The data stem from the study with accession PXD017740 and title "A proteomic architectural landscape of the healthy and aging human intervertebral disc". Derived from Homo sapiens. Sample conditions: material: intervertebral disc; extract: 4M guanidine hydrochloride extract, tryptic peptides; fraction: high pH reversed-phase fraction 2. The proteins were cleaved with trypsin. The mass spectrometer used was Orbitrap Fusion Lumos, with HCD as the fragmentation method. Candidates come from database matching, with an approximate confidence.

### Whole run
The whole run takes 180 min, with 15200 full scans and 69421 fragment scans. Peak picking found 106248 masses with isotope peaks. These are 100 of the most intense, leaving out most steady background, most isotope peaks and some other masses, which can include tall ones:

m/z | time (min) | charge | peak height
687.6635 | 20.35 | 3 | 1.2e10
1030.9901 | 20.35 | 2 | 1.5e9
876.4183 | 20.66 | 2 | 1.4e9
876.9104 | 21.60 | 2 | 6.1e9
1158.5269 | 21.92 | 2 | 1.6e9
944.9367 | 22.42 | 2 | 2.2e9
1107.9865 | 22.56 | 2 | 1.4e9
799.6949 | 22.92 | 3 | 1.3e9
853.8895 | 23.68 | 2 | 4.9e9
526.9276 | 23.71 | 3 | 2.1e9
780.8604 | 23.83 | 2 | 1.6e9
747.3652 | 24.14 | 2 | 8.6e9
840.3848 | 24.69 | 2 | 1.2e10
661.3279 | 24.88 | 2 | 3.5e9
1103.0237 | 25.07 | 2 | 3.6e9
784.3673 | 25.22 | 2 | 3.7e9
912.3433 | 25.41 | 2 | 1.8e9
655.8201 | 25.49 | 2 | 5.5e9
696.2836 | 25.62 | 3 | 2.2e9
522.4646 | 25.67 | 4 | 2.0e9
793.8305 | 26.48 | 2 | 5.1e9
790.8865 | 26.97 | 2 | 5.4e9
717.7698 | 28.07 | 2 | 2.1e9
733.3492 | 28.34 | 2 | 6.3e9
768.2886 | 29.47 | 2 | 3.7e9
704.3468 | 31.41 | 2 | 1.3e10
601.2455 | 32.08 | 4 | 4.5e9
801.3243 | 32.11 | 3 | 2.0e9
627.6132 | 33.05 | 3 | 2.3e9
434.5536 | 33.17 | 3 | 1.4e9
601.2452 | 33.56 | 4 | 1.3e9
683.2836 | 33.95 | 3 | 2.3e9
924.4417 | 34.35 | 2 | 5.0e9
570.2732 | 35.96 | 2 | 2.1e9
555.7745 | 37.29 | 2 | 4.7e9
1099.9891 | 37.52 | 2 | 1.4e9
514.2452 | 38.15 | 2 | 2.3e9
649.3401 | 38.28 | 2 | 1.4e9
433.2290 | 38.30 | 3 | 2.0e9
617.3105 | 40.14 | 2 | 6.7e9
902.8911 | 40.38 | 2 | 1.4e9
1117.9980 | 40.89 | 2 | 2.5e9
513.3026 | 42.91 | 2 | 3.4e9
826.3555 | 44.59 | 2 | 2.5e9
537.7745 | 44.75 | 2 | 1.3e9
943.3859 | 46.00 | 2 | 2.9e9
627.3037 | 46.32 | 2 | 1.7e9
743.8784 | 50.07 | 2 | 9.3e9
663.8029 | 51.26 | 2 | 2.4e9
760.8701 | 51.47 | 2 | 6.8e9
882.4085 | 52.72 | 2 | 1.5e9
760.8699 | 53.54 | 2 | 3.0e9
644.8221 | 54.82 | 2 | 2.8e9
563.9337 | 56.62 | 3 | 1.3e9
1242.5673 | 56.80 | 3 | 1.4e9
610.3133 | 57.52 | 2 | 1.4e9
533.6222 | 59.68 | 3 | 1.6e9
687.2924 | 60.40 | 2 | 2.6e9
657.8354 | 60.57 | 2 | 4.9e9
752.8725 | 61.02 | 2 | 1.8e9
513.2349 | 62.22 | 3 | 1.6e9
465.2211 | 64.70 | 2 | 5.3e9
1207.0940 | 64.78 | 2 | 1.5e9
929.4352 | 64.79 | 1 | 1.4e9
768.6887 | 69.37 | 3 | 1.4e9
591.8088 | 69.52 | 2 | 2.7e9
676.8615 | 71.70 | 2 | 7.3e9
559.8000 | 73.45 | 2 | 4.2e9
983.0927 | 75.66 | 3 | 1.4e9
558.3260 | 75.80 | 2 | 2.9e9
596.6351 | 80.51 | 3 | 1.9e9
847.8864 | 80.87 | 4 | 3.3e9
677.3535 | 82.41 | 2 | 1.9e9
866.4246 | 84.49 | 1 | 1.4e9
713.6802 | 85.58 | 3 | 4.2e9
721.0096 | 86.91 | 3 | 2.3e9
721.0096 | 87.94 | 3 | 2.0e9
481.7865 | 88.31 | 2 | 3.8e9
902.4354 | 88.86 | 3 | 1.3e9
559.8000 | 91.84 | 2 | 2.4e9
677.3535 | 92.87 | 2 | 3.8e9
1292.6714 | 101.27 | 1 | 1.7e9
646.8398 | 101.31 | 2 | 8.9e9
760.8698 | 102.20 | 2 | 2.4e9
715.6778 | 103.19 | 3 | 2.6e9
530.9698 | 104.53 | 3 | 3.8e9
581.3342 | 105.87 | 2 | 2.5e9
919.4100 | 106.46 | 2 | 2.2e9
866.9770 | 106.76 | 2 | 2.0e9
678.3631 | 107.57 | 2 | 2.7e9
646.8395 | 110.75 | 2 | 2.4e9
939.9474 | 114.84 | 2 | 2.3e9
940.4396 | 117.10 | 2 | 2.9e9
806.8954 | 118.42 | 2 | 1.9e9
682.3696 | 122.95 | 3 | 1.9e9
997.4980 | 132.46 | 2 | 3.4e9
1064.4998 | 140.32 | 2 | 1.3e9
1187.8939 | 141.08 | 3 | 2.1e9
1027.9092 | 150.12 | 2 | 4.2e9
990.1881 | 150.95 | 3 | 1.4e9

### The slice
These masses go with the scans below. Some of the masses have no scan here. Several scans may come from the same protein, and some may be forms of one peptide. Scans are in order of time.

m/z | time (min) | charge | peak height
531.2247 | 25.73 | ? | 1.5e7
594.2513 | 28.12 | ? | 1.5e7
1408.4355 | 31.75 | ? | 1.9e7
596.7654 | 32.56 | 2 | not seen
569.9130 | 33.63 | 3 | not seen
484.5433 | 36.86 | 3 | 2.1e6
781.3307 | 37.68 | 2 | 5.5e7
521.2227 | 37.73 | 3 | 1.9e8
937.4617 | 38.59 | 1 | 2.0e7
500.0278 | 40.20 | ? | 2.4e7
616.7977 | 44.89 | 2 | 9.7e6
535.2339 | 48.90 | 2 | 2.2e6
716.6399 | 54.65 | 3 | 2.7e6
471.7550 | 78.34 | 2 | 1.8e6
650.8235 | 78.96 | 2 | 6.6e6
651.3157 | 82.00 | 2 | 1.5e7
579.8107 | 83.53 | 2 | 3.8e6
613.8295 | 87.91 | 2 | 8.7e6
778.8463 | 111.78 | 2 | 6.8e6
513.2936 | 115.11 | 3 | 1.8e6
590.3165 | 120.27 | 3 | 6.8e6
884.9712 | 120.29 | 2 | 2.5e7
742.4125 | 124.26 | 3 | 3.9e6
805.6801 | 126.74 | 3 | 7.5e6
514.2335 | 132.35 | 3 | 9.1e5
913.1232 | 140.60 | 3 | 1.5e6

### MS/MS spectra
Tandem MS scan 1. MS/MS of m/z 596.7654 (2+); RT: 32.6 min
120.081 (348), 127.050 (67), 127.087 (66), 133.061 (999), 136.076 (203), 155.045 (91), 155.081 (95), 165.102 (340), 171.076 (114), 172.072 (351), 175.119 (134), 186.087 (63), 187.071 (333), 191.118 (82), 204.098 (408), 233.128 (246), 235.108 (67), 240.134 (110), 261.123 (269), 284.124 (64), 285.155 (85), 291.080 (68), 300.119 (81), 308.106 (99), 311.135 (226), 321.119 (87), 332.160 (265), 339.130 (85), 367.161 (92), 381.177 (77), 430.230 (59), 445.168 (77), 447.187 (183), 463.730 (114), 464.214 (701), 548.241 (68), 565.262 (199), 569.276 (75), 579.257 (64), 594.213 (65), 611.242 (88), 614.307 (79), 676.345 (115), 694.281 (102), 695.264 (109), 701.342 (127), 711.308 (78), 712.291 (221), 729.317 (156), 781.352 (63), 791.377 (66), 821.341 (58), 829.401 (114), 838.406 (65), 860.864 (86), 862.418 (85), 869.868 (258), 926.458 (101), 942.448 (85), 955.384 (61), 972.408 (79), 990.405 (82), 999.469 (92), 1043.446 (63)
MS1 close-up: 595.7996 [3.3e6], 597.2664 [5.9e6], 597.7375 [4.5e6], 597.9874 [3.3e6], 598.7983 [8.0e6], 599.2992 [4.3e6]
Assigned peaks:
133.06,y(1)
136.08,imm. Y
155.05,b(2)-NH3
172.07,b(2)
186.09,y(2)-H2O
187.07,y(2)-NH3
204.10,y(2)
233.13,int PY-CO
235.11,int YA
261.12,int PY
285.16,b(3)
332.16,int PYA
367.16,y(3)
445.17,int DNNT
447.19,y(4)-NH3
464.21,y(4)
548.24,y(5)-NH3
565.26,y(5)
611.24,b(6)-NH3
711.31,b(7)-H2O
712.29,b(7)-NH3
729.32,b(7)
972.41,b(9)-NH3
1043.45,b(10)-NH3
Candidate: GNIDNNTPYAN
Certainty: 99%

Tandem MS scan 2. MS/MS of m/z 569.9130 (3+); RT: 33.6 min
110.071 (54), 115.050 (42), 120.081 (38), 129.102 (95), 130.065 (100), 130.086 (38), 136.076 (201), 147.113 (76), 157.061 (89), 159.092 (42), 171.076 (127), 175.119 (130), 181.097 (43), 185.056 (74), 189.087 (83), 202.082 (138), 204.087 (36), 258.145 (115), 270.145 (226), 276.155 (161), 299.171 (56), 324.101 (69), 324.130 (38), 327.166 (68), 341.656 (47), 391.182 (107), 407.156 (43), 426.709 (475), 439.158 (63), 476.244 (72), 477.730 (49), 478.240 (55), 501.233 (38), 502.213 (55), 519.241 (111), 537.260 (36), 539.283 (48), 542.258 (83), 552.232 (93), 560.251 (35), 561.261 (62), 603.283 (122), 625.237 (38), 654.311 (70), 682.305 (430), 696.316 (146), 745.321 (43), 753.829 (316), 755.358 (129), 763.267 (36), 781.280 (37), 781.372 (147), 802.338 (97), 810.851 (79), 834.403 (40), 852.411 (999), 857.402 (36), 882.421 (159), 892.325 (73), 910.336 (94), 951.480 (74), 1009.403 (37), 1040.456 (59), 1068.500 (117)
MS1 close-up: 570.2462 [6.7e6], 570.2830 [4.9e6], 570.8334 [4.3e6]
Assigned peaks:
110.07,imm. H
129.10,y(1)-H2O
130.09,y(1)-NH3
136.08,imm. Y
147.11,y(1)
159.09,imm. W
185.06,b(2)-NH3
202.08,b(2)
258.15,y(2)-H2O
276.16,y(2)
324.13,int GEH
341.66,y(5)²⁺
391.18,y(3)
407.16,int YQD
439.16,int DGEH
501.23,y(4)-H2O
502.21,y(4)-NH3
519.24,y(4)
603.28,y(9)²⁺
682.31,y(5)
696.32,y(11)²⁺
745.32,y(12)-NH3²⁺
753.83,y(12)²⁺
781.37,y(6)
802.34,y(13)-NH3²⁺
810.85,y(13)²⁺
882.42,y(7)
910.34,b(8)-NH3
1009.40,b(9)-NH3
1068.50,y(8)
Candidate: SNDGEHWTVYQDEK
Certainty: 99%

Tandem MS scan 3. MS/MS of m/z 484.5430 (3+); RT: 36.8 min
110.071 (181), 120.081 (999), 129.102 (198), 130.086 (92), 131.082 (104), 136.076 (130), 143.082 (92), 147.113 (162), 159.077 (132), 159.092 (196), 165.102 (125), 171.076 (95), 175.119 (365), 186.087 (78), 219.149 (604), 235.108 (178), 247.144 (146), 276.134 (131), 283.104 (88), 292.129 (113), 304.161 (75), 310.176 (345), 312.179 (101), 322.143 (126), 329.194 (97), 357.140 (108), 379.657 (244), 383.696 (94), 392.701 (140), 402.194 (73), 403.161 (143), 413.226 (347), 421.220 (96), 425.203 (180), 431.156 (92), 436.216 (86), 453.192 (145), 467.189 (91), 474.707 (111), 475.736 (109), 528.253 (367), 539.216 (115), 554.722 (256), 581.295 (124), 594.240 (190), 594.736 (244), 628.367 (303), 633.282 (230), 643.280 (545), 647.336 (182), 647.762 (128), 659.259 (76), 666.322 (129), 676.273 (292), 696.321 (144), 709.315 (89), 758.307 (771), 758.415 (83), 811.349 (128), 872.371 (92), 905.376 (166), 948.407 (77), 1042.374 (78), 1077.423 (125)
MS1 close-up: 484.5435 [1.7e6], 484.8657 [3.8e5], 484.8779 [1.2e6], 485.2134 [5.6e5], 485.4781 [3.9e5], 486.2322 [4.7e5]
Assigned peaks:
110.07,imm. H
120.08,imm. F
175.12,y(1)
186.09,int QG
219.15,a(2)
247.14,b(2)
276.13,int FQ
312.18,y(2)
322.14,y(5)²⁺
379.66,y(6)²⁺
413.23,y(3)
453.19,y(7)²⁺
528.25,y(4)
539.22,y(9)²⁺
594.24,y(10)-H2O²⁺
594.74,y(10)-NH3²⁺
643.28,y(5)
758.31,y(6)
905.38,y(7)
1077.42,y(9)
Candidate: VFQGN(+0.98)FDN(+0.98)DTHR
Certainty: 95%

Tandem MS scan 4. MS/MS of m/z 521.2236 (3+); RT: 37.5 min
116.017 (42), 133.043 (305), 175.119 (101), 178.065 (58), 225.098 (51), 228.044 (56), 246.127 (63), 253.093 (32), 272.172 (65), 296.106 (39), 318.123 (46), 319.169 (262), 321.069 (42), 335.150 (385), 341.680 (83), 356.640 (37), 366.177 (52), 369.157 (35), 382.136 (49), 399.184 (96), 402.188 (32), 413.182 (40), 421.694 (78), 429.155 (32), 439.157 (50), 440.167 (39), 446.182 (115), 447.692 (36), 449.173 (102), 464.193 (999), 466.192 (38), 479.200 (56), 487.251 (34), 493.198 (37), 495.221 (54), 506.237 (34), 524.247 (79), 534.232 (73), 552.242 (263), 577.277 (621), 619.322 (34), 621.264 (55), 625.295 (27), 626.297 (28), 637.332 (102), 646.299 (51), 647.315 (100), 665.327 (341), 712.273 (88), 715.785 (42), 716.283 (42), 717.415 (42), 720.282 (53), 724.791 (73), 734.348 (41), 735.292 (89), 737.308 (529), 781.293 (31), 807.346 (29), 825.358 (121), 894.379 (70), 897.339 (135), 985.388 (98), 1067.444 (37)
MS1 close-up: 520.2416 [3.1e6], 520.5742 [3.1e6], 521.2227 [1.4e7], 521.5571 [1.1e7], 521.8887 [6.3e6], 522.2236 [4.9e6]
Assigned peaks:
133.04,imm. C(cam)
175.12,y(1)
225.10,int DH-CO
253.09,int DH
318.12,y(2)-NH3
321.07,int C(+57.02)C(+57.02)
335.15,y(2)
366.18,b(3)
369.16,y(5)²⁺
382.14,int DHE
413.18,b(7)²⁺
439.16,int DHEG
440.17,y(6)-H2O²⁺
446.18,y(3)-H2O
449.17,y(6)²⁺
464.19,y(3)
493.20,b(8)²⁺
495.22,b(4)
524.25,a(5)
534.23,y(8)²⁺
552.24,b(5)
577.28,y(4)
637.33,a(6)
647.32,b(6)-H2O
665.33,b(6)
715.79,y(11)-H2O²⁺
716.28,y(11)-NH3²⁺
720.28,y(5)-NH3
724.79,y(11)²⁺
737.31,y(5)
807.35,b(7)-H2O
825.36,b(7)
897.34,y(6)
985.39,b(8)
1067.44,y(8)
Candidate: LDHEGIC(+57.02)C(+57.02)IEC(+57.02)R
Certainty: 99%

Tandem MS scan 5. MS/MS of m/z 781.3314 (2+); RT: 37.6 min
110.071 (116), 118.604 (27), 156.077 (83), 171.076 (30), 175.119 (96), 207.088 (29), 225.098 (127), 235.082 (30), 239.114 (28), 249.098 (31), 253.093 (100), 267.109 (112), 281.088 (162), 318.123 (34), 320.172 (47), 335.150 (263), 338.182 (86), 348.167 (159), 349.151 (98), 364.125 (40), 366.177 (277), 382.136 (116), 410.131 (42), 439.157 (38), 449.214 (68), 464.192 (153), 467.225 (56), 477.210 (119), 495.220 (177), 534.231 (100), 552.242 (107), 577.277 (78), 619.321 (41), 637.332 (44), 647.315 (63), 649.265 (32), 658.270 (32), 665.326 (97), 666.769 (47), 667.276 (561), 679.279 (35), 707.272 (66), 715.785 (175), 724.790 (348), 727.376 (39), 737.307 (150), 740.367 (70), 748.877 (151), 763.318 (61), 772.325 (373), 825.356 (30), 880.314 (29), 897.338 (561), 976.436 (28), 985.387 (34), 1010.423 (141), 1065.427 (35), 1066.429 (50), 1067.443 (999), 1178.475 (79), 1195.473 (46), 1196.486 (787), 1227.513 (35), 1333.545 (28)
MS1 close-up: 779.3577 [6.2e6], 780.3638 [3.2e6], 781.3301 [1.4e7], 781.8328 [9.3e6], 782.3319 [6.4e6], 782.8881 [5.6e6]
The same neutral mass as scan 4, in a different charge state and at about the same time. The peaks in common include that scan's y(2), y(3), y(4), y(5), y(6), y(8), y(8)²⁺ and y(11)²⁺.
Assigned peaks:
110.07,imm. H
175.12,y(1)
225.10,int DH-CO
239.11,int HE-CO
249.10,int HE-H2O
253.09,int DH
267.11,int HE
318.12,y(2)-NH3
335.15,y(2)
338.18,a(3)
348.17,b(3)-H2O
364.13,int DHE-H2O
366.18,b(3)
382.14,int DHE
439.16,int DHEG
464.19,y(3)
467.23,a(4)
477.21,b(4)-H2O
495.22,b(4)
534.23,y(8)²⁺
552.24,b(5)
577.28,y(4)
637.33,a(6)
647.32,b(6)-H2O
658.27,y(10)-H2O²⁺
665.33,b(6)
667.28,y(10)²⁺
715.79,y(11)-H2O²⁺
724.79,y(11)²⁺
737.31,y(5)
772.33,precursor-H2O²⁺
825.36,b(7)
880.31,y(6)-NH3
897.34,y(6)
985.39,b(8)
1010.42,y(7)
1067.44,y(8)
1178.48,y(9)-H2O
1196.49,y(9)
1227.51,b(10)
1333.55,y(10)
Candidate: LDHEGIC(+57.02)C(+57.02)IEC(+57.02)R
Certainty: 99%

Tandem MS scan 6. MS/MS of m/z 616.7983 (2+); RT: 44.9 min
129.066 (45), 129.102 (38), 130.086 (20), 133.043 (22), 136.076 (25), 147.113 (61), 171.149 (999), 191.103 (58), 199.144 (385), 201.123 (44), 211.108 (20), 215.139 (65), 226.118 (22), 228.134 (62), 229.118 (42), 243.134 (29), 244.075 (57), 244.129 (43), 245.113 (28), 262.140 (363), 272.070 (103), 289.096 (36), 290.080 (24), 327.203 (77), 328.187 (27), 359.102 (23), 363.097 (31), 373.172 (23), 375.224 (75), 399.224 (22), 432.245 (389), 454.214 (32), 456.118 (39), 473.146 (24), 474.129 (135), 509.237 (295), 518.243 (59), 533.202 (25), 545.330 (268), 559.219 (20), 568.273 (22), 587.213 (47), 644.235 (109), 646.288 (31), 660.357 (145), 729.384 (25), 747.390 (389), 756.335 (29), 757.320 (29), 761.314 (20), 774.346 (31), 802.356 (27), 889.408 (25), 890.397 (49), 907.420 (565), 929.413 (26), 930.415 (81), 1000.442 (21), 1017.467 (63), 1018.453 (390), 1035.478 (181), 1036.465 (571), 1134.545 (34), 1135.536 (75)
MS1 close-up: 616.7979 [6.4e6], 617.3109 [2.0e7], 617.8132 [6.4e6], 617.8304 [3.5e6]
Assigned peaks: none made
Candidate: no reliable match

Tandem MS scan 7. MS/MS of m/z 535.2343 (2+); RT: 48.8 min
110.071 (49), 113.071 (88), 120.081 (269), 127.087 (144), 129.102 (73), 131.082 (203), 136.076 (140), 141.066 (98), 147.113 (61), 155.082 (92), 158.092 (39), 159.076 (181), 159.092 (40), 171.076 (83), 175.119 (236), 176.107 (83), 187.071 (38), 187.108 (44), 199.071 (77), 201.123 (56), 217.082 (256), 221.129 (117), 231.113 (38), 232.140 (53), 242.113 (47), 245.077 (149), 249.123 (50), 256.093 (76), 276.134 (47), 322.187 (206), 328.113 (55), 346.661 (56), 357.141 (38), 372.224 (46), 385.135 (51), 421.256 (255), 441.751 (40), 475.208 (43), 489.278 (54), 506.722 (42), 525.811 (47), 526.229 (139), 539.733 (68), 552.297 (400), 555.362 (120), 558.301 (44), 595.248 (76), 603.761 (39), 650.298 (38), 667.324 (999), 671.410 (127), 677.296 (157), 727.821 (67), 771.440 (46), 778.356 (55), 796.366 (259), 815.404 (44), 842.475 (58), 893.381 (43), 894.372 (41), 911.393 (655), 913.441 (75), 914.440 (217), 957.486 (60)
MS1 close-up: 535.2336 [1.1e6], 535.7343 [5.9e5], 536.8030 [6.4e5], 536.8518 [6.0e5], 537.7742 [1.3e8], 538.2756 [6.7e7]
Assigned peaks:
120.08,imm. F
131.08,a(2)
141.07,b(2)-H2O
158.09,y(1)-NH3
159.08,b(2)
175.12,y(1)
199.07,int TN(+0.98)-H2O
217.08,int TN(+0.98)
245.08,int N(+0.98)E
256.09,b(3)-H2O
322.19,y(2)
385.14,b(4)-H2O
421.26,y(3)
506.72,y(8)²⁺
526.23,precursor-H2O²⁺
552.30,y(4)
650.30,y(5)-NH3
667.32,y(5)
778.36,y(6)-H2O
796.37,y(6)
893.38,y(7)-H2O
894.37,y(7)-NH3
911.39,y(7)
Candidate: GTN(+0.98)EDMVFR
Certainty: 99%

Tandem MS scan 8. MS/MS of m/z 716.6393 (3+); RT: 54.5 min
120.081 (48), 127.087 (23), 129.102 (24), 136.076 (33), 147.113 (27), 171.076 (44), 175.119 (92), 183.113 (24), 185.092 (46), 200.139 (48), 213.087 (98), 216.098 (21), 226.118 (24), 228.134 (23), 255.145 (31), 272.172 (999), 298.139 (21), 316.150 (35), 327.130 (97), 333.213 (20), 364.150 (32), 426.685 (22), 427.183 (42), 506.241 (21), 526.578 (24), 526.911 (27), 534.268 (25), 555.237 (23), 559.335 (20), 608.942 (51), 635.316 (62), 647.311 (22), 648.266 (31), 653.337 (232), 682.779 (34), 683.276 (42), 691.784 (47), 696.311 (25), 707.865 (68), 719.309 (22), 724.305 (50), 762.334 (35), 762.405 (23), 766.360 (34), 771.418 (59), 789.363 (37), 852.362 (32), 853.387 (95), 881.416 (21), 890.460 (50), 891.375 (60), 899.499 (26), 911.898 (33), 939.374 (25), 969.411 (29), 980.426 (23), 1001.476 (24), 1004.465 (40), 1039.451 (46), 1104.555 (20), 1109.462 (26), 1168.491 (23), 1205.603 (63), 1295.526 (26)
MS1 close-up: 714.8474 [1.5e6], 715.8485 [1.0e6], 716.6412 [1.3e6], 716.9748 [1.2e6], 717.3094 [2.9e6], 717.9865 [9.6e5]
Assigned peaks:
120.08,imm. F
136.08,imm. Y
175.12,y(1)
185.09,a(2)
213.09,b(2)
255.15,y(2)-NH3
272.17,y(2)
327.13,b(3)
364.15,int TFD
426.69,b(7)²⁺
534.27,y(4)
555.24,b(9)²⁺
635.32,y(5)
648.27,b(11)²⁺
682.78,b(12)-H2O²⁺
683.28,b(12)-NH3²⁺
691.78,b(12)²⁺
696.31,a(6)
724.31,b(6)
766.36,y(6)
852.36,b(7)
853.39,y(7)
980.43,b(8)
1039.45,y(9)
1109.46,b(9)
1168.49,y(10)
1295.53,b(11)
Candidate: PDNPYHQQEGESMTFDPR
Certainty: 99%

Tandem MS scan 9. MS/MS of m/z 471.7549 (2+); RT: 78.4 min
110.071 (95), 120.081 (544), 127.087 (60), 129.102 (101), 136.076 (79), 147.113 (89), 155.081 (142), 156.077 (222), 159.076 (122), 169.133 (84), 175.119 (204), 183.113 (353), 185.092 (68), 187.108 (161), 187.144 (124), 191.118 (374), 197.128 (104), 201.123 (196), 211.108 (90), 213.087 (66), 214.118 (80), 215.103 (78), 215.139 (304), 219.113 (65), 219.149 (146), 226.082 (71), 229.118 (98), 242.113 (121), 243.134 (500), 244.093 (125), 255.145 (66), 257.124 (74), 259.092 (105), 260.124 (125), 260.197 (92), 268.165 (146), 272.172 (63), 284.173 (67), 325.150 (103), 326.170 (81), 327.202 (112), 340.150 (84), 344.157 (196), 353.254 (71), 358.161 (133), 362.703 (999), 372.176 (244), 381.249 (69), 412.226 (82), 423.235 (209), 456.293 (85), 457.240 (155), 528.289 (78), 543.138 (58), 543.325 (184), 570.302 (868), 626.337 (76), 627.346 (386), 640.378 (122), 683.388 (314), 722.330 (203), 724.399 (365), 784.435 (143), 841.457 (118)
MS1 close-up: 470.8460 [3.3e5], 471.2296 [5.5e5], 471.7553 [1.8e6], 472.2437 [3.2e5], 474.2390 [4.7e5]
Assigned peaks:
120.08,imm. F
159.08,b(2)
175.12,y(1)
242.11,b(3)-H2O
260.12,b(3)
412.23,y(7)-H2O²⁺
423.24,y(3)
570.30,y(4)
683.39,y(5)
784.44,y(6)
841.46,y(7)
Candidate: TGTIFTFR
Certainty: 99%

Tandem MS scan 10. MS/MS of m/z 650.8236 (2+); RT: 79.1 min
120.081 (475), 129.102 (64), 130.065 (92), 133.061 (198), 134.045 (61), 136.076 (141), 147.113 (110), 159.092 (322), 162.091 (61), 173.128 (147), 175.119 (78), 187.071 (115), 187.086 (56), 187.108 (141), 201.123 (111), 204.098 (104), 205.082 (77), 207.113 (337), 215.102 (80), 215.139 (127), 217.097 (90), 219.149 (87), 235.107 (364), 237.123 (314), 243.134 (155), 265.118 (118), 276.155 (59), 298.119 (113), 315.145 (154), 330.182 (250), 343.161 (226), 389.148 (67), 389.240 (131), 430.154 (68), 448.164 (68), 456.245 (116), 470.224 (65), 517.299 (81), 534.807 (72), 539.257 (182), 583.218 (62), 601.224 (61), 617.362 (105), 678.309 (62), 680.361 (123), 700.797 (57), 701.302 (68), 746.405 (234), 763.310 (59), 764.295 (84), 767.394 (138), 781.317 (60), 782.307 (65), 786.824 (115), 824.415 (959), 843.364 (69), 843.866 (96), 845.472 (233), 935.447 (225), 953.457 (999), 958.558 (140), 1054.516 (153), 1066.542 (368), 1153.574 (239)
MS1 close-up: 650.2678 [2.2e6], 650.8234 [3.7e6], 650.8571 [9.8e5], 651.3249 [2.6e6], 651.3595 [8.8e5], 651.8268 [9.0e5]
Assigned peaks:
120.08,imm. F
129.10,y(1)-H2O
136.08,imm. Y
147.11,y(1)
173.13,int SI-CO
187.07,int EG
201.12,int SI
207.11,a(2)
215.14,int IE-CO
217.10,b(2)-H2O
235.11,b(2)
243.13,int IE
276.16,y(2)
330.18,b(3)-H2O
389.24,y(3)
517.30,y(4)
680.36,y(5)
767.39,y(6)
824.42,y(7)
935.45,y(8)-H2O
953.46,y(8)
1066.54,y(9)
1153.57,y(10)
Candidate: FSIEGSYQLEK
Certainty: 99%

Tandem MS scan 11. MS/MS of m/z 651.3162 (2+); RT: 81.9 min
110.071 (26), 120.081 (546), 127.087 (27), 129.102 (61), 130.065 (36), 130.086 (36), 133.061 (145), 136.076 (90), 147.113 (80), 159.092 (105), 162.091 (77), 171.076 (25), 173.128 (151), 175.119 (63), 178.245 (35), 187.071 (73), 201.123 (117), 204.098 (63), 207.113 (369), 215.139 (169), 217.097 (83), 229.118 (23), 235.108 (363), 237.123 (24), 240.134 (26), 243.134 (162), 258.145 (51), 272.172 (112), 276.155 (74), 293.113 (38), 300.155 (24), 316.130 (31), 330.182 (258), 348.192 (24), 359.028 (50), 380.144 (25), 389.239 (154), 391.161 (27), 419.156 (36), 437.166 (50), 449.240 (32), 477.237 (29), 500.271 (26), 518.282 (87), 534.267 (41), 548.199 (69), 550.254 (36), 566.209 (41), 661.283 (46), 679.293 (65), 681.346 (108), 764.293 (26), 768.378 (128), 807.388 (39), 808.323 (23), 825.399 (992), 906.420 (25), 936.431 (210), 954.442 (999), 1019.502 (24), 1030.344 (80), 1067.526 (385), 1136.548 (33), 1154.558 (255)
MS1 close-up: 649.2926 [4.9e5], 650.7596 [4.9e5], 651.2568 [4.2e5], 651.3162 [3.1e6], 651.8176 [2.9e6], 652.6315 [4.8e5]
Compared with scan 10, this peptide measures about 0.99 Da heavier. The peaks in common include that scan's b(2), y(1), y(2) and y(3). Moved by the same mass: scan 10's y(4) to 518.28, y(5) to 681.35, y(6) to 768.38, y(7) to 825.40, y(8) to 954.44.
Assigned peaks:
120.08,imm. F
129.10,y(1)-H2O
130.09,y(1)-NH3
136.08,imm. Y
147.11,y(1)
173.13,int SI-CO
187.07,int EG
201.12,int SI
207.11,a(2)
215.14,int IE-CO
217.10,b(2)-H2O
235.11,b(2)
243.13,int IE
258.15,y(2)-H2O
276.16,y(2)
293.11,int YQ(+0.98)
300.16,int IEG
330.18,b(3)-H2O
348.19,b(3)
380.14,int SYQ(+0.98)
389.24,y(3)
437.17,int EGSY
449.24,a(4)
477.24,b(4)
500.27,y(4)-H2O
518.28,y(4)
534.27,y(9)²⁺
681.35,y(5)
768.38,y(6)
807.39,y(7)-H2O
825.40,y(7)
936.43,y(8)-H2O
954.44,y(8)
1067.53,y(9)
1136.55,y(10)-H2O
1154.56,y(10)
Candidate: FSIEGSYQ(+0.98)LEK
Certainty: 99%

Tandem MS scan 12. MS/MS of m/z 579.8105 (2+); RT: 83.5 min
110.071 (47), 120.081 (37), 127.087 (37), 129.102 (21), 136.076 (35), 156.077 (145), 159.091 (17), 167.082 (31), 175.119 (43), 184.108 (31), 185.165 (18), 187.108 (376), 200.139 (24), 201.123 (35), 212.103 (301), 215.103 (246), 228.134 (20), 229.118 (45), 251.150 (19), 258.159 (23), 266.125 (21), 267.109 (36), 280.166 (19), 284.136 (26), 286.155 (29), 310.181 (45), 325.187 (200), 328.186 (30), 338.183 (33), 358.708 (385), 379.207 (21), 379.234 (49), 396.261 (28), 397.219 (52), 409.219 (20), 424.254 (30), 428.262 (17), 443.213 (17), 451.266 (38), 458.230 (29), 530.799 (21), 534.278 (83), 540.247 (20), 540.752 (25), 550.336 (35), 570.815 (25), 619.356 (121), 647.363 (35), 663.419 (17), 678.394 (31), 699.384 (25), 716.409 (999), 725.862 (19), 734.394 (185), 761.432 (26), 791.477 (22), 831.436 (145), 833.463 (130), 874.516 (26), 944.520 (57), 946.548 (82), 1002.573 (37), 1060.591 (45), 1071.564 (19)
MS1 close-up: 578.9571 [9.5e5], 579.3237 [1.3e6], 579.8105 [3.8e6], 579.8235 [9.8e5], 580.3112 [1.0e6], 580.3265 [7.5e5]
Assigned peaks:
136.08,imm. Y
175.12,y(1)
187.11,a(2)
201.12,int ID-CO
215.10,b(2)
229.12,int ID
310.18,y(5)²⁺
328.19,b(3)
358.71,y(6)²⁺
409.22,y(3)
443.21,b(4)
619.36,y(5)
699.38,y(6)-NH3
716.41,y(6)
831.44,y(7)
944.52,y(8)
Candidate: N(+0.98)VIDPPIYAR
Certainty: 98%

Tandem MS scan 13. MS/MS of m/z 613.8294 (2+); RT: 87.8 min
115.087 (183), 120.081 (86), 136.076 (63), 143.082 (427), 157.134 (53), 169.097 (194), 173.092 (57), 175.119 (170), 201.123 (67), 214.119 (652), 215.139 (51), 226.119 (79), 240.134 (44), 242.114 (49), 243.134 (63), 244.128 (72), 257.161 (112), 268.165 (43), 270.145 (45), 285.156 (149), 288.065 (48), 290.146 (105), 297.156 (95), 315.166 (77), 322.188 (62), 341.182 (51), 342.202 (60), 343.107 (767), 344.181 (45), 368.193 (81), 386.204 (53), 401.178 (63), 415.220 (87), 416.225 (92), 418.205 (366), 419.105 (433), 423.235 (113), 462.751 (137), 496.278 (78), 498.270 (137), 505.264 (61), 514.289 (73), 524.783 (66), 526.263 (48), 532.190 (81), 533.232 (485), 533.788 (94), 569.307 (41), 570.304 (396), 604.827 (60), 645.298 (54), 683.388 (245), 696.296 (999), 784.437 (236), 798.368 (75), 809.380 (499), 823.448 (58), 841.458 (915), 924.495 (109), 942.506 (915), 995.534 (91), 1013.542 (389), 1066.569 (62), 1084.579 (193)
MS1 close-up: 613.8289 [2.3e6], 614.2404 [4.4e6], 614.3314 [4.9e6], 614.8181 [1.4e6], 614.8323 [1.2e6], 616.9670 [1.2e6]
Compared with scan 9, the neutral mass is about 284.15 Da heavier. The peaks in common include scan 9's y(1), y(3), y(4), y(5), y(6) and y(7).
Assigned peaks:
115.09,a(2)
120.08,imm. F
143.08,b(2)
173.09,int AT
175.12,y(1)
214.12,b(3)
215.14,int TI
226.12,int AAT-H2O
244.13,int AAT
257.16,a(4)
285.16,b(4)
315.17,int AAAT
322.19,y(2)
368.19,b(5)-H2O
386.20,b(5)
423.24,y(3)
462.75,y(8)-H2O²⁺
498.27,y(9)-H2O²⁺
526.26,b(7)-H2O
533.79,y(10)-H2O²⁺
569.31,y(11)-H2O²⁺
570.30,y(4)
604.83,precursor-H2O²⁺
683.39,y(5)
784.44,y(6)
823.45,y(7)-H2O
841.46,y(7)
924.50,y(8)-H2O
942.51,y(8)
995.53,y(9)-H2O
1013.54,y(9)
1066.57,y(10)-H2O
1084.58,y(10)
Candidate: AAAATGTIFTFR
Certainty: 99%

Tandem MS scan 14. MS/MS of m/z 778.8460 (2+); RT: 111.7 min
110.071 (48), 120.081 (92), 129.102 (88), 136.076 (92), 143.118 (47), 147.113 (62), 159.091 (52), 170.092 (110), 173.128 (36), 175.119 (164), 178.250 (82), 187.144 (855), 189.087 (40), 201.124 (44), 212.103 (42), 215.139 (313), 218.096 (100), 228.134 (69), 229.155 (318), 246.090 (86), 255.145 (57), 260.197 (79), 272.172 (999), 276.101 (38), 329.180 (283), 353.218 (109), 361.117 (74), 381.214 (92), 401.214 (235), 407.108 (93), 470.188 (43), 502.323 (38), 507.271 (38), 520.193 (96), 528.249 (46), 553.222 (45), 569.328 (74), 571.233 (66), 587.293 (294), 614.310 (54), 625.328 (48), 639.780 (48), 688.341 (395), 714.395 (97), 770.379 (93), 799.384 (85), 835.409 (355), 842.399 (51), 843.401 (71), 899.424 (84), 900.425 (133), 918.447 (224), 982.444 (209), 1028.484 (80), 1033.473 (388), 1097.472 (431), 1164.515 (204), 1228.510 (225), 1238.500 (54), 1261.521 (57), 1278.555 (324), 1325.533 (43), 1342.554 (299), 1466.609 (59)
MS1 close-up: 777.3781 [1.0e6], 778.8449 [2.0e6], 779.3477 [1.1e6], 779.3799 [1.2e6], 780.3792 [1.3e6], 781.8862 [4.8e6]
Assigned peaks:
120.08,imm. F
159.09,imm. W
175.12,y(1)
187.14,a(2)
215.14,b(2)
218.10,int NM-CO
228.13,int LN
246.09,int NM
255.15,y(2)-NH3
272.17,y(2)
329.18,b(3)
361.12,int NMD
401.21,y(3)
587.29,y(4)
688.34,y(5)
835.41,y(6)
918.45,y(7)-CH4SO
982.44,y(7)
1033.47,y(8)-CH4SO
1097.47,y(8)
1164.52,y(9)-CH4SO
1228.51,y(9)
1278.56,y(10)-CH4SO
1325.53,y(10)-NH3
1342.55,y(10)
Candidate: TLNMDM(+15.99)FTWEPR
Certainty: 99%

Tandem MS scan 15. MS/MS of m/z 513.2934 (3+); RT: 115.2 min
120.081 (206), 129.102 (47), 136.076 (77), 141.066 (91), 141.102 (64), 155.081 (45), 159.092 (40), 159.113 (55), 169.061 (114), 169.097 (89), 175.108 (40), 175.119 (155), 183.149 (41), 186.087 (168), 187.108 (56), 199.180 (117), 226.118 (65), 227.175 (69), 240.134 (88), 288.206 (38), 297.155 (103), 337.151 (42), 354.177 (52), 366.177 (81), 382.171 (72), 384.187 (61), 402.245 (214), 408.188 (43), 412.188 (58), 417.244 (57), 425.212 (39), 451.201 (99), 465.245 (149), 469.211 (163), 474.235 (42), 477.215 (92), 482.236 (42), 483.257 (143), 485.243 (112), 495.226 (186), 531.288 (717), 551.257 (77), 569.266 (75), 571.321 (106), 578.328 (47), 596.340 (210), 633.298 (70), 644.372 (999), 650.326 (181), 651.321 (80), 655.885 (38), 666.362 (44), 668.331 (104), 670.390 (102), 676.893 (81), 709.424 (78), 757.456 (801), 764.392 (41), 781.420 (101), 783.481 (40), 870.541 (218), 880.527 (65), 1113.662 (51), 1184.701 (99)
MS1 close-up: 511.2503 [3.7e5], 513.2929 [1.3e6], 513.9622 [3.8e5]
Assigned peaks:
141.10,int PA-CO
159.11,int SV-CO
169.06,b(2)-NH3
169.10,int PA
175.12,y(1)
186.09,b(2)
187.11,int SV
199.18,int IL-CO
227.18,int IL
240.13,int PAA
288.21,y(2)
297.16,int PAAG
337.15,b(4)-NH3
354.18,b(4)
384.19,int PAAGS
402.25,y(3)
408.19,b(5)-NH3
425.21,b(5)
482.24,b(6)
483.26,int PAAGSV
531.29,y(4)
551.26,b(7)-H2O
569.27,b(7)
644.37,y(5)
650.33,b(8)-H2O
668.33,b(8)
676.89,y(13)²⁺
757.46,y(6)
764.39,b(9)-NH3
781.42,b(9)
870.54,y(7)
1113.66,y(10)
1184.70,y(11)
Candidate: ANPAAGSVILLENLR
Certainty: 99%

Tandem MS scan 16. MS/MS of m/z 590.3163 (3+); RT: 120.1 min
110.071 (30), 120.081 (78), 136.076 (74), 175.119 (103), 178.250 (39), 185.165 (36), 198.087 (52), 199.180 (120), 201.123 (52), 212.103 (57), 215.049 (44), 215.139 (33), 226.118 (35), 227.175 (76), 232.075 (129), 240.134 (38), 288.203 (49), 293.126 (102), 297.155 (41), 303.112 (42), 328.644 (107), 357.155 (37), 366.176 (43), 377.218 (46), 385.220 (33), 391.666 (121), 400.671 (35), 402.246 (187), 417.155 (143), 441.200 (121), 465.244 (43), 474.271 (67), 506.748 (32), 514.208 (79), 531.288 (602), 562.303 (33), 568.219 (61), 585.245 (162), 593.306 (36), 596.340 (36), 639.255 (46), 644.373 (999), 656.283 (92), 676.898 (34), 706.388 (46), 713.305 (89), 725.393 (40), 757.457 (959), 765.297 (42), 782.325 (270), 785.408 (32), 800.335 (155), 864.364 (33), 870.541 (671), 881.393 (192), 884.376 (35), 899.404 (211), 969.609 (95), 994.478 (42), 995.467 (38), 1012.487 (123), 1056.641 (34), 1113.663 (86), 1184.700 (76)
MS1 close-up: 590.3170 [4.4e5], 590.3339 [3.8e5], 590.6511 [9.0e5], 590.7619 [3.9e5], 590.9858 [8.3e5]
Compared with scan 15, this peptide measures about 231.07 Da heavier. The peaks in common include that scan's y(3), y(4), y(5), y(6), y(7), y(10), y(11) and y(13)²⁺. Moved by the same mass: that scan's b(2) to 417.16 (b(4) here), b(4) to 585.25 (b(6) here), b(5) to 656.28 (b(7) here), b(6) to 713.31 (b(8) here), b(7) to 800.34 (b(9) here).
Assigned peaks:
175.12,y(1)
199.18,int IL-CO
212.10,int NP
227.18,int IL
232.08,b(2)
240.13,int PAA
288.20,y(2)
297.16,int PAAG
303.11,b(3)
385.22,y(3)-NH3
402.25,y(3)
417.16,b(4)
514.21,b(5)
531.29,y(4)
568.22,b(6)-NH3
585.25,b(6)
639.26,b(7)-NH3
644.37,y(5)
656.28,b(7)
676.90,y(13)²⁺
713.31,b(8)
757.46,y(6)
782.33,b(9)-H2O
800.34,b(9)
870.54,y(7)
881.39,b(10)-H2O
899.40,b(10)
969.61,y(8)
994.48,b(11)-H2O
995.47,b(11)-NH3
1012.49,b(11)
1056.64,y(9)
1113.66,y(10)
1184.70,y(11)
Candidate: AC(+57.02)ANPAAGSVILLENLR
Certainty: 99%

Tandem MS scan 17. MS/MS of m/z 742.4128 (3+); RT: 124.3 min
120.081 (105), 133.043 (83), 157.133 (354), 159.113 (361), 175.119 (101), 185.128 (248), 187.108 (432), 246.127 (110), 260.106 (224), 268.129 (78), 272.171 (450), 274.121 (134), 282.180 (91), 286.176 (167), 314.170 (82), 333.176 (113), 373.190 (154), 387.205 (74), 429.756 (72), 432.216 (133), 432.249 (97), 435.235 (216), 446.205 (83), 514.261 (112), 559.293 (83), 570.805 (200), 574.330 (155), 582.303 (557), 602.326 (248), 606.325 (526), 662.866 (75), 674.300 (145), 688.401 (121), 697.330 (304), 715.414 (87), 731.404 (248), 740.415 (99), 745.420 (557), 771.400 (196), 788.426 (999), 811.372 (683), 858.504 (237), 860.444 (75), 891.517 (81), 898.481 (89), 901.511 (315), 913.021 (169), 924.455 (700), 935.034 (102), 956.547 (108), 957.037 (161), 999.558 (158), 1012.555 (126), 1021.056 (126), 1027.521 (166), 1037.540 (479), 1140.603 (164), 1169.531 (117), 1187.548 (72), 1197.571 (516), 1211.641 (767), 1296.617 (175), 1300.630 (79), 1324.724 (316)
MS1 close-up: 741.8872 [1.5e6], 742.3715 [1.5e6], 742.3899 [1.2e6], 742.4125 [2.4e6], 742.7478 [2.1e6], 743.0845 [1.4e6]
Assigned peaks:
120.08,imm. F
157.13,a(2)
185.13,b(2)
286.18,a(3)
314.17,b(3)
333.18,y(3)
432.22,b(8)-NH3²⁺
432.25,y(4)
514.26,b(9)²⁺
570.81,b(10)²⁺
606.33,b(11)²⁺
662.87,b(12)²⁺
731.40,y(7)
771.40,y(8)-NH3
788.43,y(8)
901.51,y(9)
913.02,y(17)²⁺
1021.06,y(19)²⁺
1027.52,b(9)
1140.60,b(10)
1211.64,b(11)
1324.72,b(12)
Candidate: ALESPERPFLAILGGAK(+43.01)VADK
Certainty: 90%

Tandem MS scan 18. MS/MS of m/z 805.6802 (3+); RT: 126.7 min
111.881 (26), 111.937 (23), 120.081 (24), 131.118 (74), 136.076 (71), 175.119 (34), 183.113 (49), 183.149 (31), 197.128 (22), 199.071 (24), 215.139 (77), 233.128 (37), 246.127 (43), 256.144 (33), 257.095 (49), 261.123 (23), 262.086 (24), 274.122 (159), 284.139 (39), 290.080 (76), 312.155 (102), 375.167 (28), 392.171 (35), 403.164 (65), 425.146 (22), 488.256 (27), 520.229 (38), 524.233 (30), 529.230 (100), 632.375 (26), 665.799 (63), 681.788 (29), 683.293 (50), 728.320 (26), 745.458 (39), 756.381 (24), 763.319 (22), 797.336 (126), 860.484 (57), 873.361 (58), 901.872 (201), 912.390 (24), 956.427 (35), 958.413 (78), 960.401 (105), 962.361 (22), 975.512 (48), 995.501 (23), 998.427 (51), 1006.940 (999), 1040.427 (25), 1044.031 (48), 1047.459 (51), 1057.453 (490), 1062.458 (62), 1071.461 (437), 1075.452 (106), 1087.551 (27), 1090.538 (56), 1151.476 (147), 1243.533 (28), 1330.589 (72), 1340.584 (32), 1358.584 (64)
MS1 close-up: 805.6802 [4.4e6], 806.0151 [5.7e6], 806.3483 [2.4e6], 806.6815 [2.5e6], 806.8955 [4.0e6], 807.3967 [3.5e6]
Assigned peaks: none made
Candidate: unknown

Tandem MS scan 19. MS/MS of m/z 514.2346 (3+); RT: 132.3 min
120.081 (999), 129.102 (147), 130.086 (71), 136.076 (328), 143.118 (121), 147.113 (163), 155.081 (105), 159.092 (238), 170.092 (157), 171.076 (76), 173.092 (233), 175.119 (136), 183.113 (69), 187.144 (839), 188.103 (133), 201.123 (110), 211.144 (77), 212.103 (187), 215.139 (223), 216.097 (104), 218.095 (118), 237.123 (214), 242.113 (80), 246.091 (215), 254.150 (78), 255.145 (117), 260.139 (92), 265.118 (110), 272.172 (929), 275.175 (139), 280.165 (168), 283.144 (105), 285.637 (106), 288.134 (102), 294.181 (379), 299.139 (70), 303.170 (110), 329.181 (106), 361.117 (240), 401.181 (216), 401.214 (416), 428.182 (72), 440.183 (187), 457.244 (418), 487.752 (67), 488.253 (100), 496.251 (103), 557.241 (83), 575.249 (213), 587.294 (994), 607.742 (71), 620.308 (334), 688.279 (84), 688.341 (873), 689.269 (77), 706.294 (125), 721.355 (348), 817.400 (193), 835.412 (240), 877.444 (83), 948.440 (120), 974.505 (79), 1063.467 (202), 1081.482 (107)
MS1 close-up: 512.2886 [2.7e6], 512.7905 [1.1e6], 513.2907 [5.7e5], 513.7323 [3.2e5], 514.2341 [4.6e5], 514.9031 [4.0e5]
Compared with scan 14, the neutral mass is about 16.00 Da lighter. Recurring here: that scan's b(2), b(3), y(1), y(2), y(3), y(4), y(5) and y(6). Shifted by that mass: scan 14's y(8) to 1081.48.
Assigned peaks:
120.08,imm. F
159.09,imm. W
175.12,y(1)
187.14,a(2)
215.14,b(2)
218.10,int NM-CO
246.09,int NM
255.15,y(2)-NH3
260.14,int TW-CO
272.17,y(2)
285.64,y(4)-NH3²⁺
288.13,int TW
329.18,b(3)
361.12,int NMD
401.21,y(3)
557.24,b(5)-H2O
575.25,b(5)
587.29,y(4)
688.28,b(6)-H2O
688.34,y(5)
689.27,b(6)-NH3
706.29,b(6)
817.40,y(6)-H2O
835.41,y(6)
948.44,y(7)-H2O
1063.47,y(8)-H2O
1081.48,y(8)
Candidate: TLNMDMFTWEPR
Certainty: 99%

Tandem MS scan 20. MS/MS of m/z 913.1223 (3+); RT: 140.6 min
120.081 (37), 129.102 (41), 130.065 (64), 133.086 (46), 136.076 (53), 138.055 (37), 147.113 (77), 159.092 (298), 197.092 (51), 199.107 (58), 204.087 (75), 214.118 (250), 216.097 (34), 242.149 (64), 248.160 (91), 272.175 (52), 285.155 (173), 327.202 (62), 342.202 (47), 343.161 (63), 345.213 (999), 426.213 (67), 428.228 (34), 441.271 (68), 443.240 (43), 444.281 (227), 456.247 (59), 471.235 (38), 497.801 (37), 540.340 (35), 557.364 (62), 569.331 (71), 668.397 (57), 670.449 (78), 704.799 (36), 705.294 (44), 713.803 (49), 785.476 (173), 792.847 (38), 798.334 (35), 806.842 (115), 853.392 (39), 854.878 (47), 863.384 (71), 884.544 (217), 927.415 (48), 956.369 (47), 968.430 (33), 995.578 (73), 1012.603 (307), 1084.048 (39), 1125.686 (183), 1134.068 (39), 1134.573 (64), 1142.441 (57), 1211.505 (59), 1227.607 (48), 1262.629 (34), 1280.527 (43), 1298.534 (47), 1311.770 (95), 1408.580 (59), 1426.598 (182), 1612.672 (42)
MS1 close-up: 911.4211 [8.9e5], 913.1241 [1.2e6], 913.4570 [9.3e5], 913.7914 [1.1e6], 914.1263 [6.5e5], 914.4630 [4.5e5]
Assigned peaks:
129.10,y(1)-H2O
147.11,y(1)
159.09,imm. W
197.09,b(2)-NH3
199.11,int PT
214.12,b(2)
216.10,int QS
242.15,int LQ
248.16,y(2)
285.16,b(3)
327.20,y(3)-H2O
342.20,int DLL
343.16,int QVD
345.21,y(3)
428.23,int QWL
441.27,int VDLL
443.24,a(4)
444.28,y(4)
456.25,int LQVD
471.24,b(4)
497.80,y(9)-H2O²⁺
540.34,y(5)-NH3
557.36,y(5)
670.45,y(6)
704.80,b(13)-H2O²⁺
705.29,b(13)-NH3²⁺
713.80,b(13)²⁺
785.48,y(7)
798.33,b(14)-NH3²⁺
806.84,b(14)²⁺
853.39,b(8)
854.88,b(15)-NH3²⁺
863.38,b(15)²⁺
884.54,y(8)
927.42,b(16)²⁺
968.43,b(9)
995.58,y(9)-NH3
1012.60,y(9)
1125.69,y(10)
1134.07,y(20)²⁺
1134.57,y(20)²⁺ iso1
1211.51,b(11)
1262.63,y(22)²⁺
1280.53,b(12)-H2O
1298.53,b(12)
1311.77,y(11)
1408.58,b(13)-H2O
1426.60,b(13)
1612.67,b(14)
Candidate: VNAWTSGHN(+0.98)DQSQWLQVDLLVPTK
Certainty: 85%
Other contenders: VNAWTSGHNDQ(+0.98)SQWLQVDLLVPTK - 10%
The peaks do not settle the modification site.

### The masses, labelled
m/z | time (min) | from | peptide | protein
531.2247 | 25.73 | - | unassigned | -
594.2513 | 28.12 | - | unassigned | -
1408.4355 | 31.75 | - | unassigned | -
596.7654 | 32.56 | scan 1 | GNIDNNTPYAN | EDIL3
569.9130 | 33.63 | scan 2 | SNDGEHWTVYQDEK | EDIL3
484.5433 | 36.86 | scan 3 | VFQGN(+0.98)FDN(+0.98)DTHR | EDIL3
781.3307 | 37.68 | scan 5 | LDHEGIC(+57.02)C(+57.02)IEC(+57.02)R | CNMD
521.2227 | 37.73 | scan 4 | LDHEGIC(+57.02)C(+57.02)IEC(+57.02)R | CNMD
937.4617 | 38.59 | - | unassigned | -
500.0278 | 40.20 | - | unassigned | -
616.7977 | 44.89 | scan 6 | unassigned | -
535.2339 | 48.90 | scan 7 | GTN(+0.98)EDMVFR | EDIL3
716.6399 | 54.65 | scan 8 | PDNPYHQQEGESMTFDPR | CNMD
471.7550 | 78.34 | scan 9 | TGTIFTFR | SERPINA5
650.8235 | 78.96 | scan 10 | FSIEGSYQLEK | SERPINA5
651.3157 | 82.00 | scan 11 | FSIEGSYQ(+0.98)LEK | SERPINA5
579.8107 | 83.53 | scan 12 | N(+0.98)VIDPPIYAR | EDIL3
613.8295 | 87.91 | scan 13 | AAAATGTIFTFR | SERPINA5
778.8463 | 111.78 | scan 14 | TLNMDM(+15.99)FTWEPR | EDIL3
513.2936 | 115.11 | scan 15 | ANPAAGSVILLENLR | PGK1
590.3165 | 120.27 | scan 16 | AC(+57.02)ANPAAGSVILLENLR | PGK1
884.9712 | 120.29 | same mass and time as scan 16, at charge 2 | AC(+57.02)ANPAAGSVILLENLR | PGK1
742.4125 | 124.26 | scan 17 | ALESPERPFLAILGGAK(+43.01)VADK | PGK1
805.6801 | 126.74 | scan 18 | unassigned | -
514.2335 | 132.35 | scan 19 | TLNMDMFTWEPR | EDIL3
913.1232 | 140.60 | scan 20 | VNAWTSGHN(+0.98)DQSQWLQVDLLVPTK (site uncertain) | EDIL3

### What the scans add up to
- Scans 1, 2, 3, 7, 12, 14, 19 and 20: 7 peptides of EGF-like repeat and discoidin I-like domain-containing protein 3 (EDIL3, O43854). These scans cover residues 264-283, 343-354, 364-387, 413-426, 432-443 and 445-454 of its 480 residues.
- Scans 4, 5 and 8: 2 peptides of Leukocyte cell-derived chemotaxin 1 (CNMD, O75829). These scans cover residues 258-287 of its 334 residues.
- Scans 9, 10, 11 and 13: 3 peptides of Plasma serine protease inhibitor (SERPINA5, P05154). These scans cover residues 306-316 and 362-373 of its 406 residues.
- Scans 15, 16 and 17: 3 peptides of Phosphoglycerate kinase 1 (PGK1, P00558). These scans cover residues 107-123 and 200-220 of its 417 residues.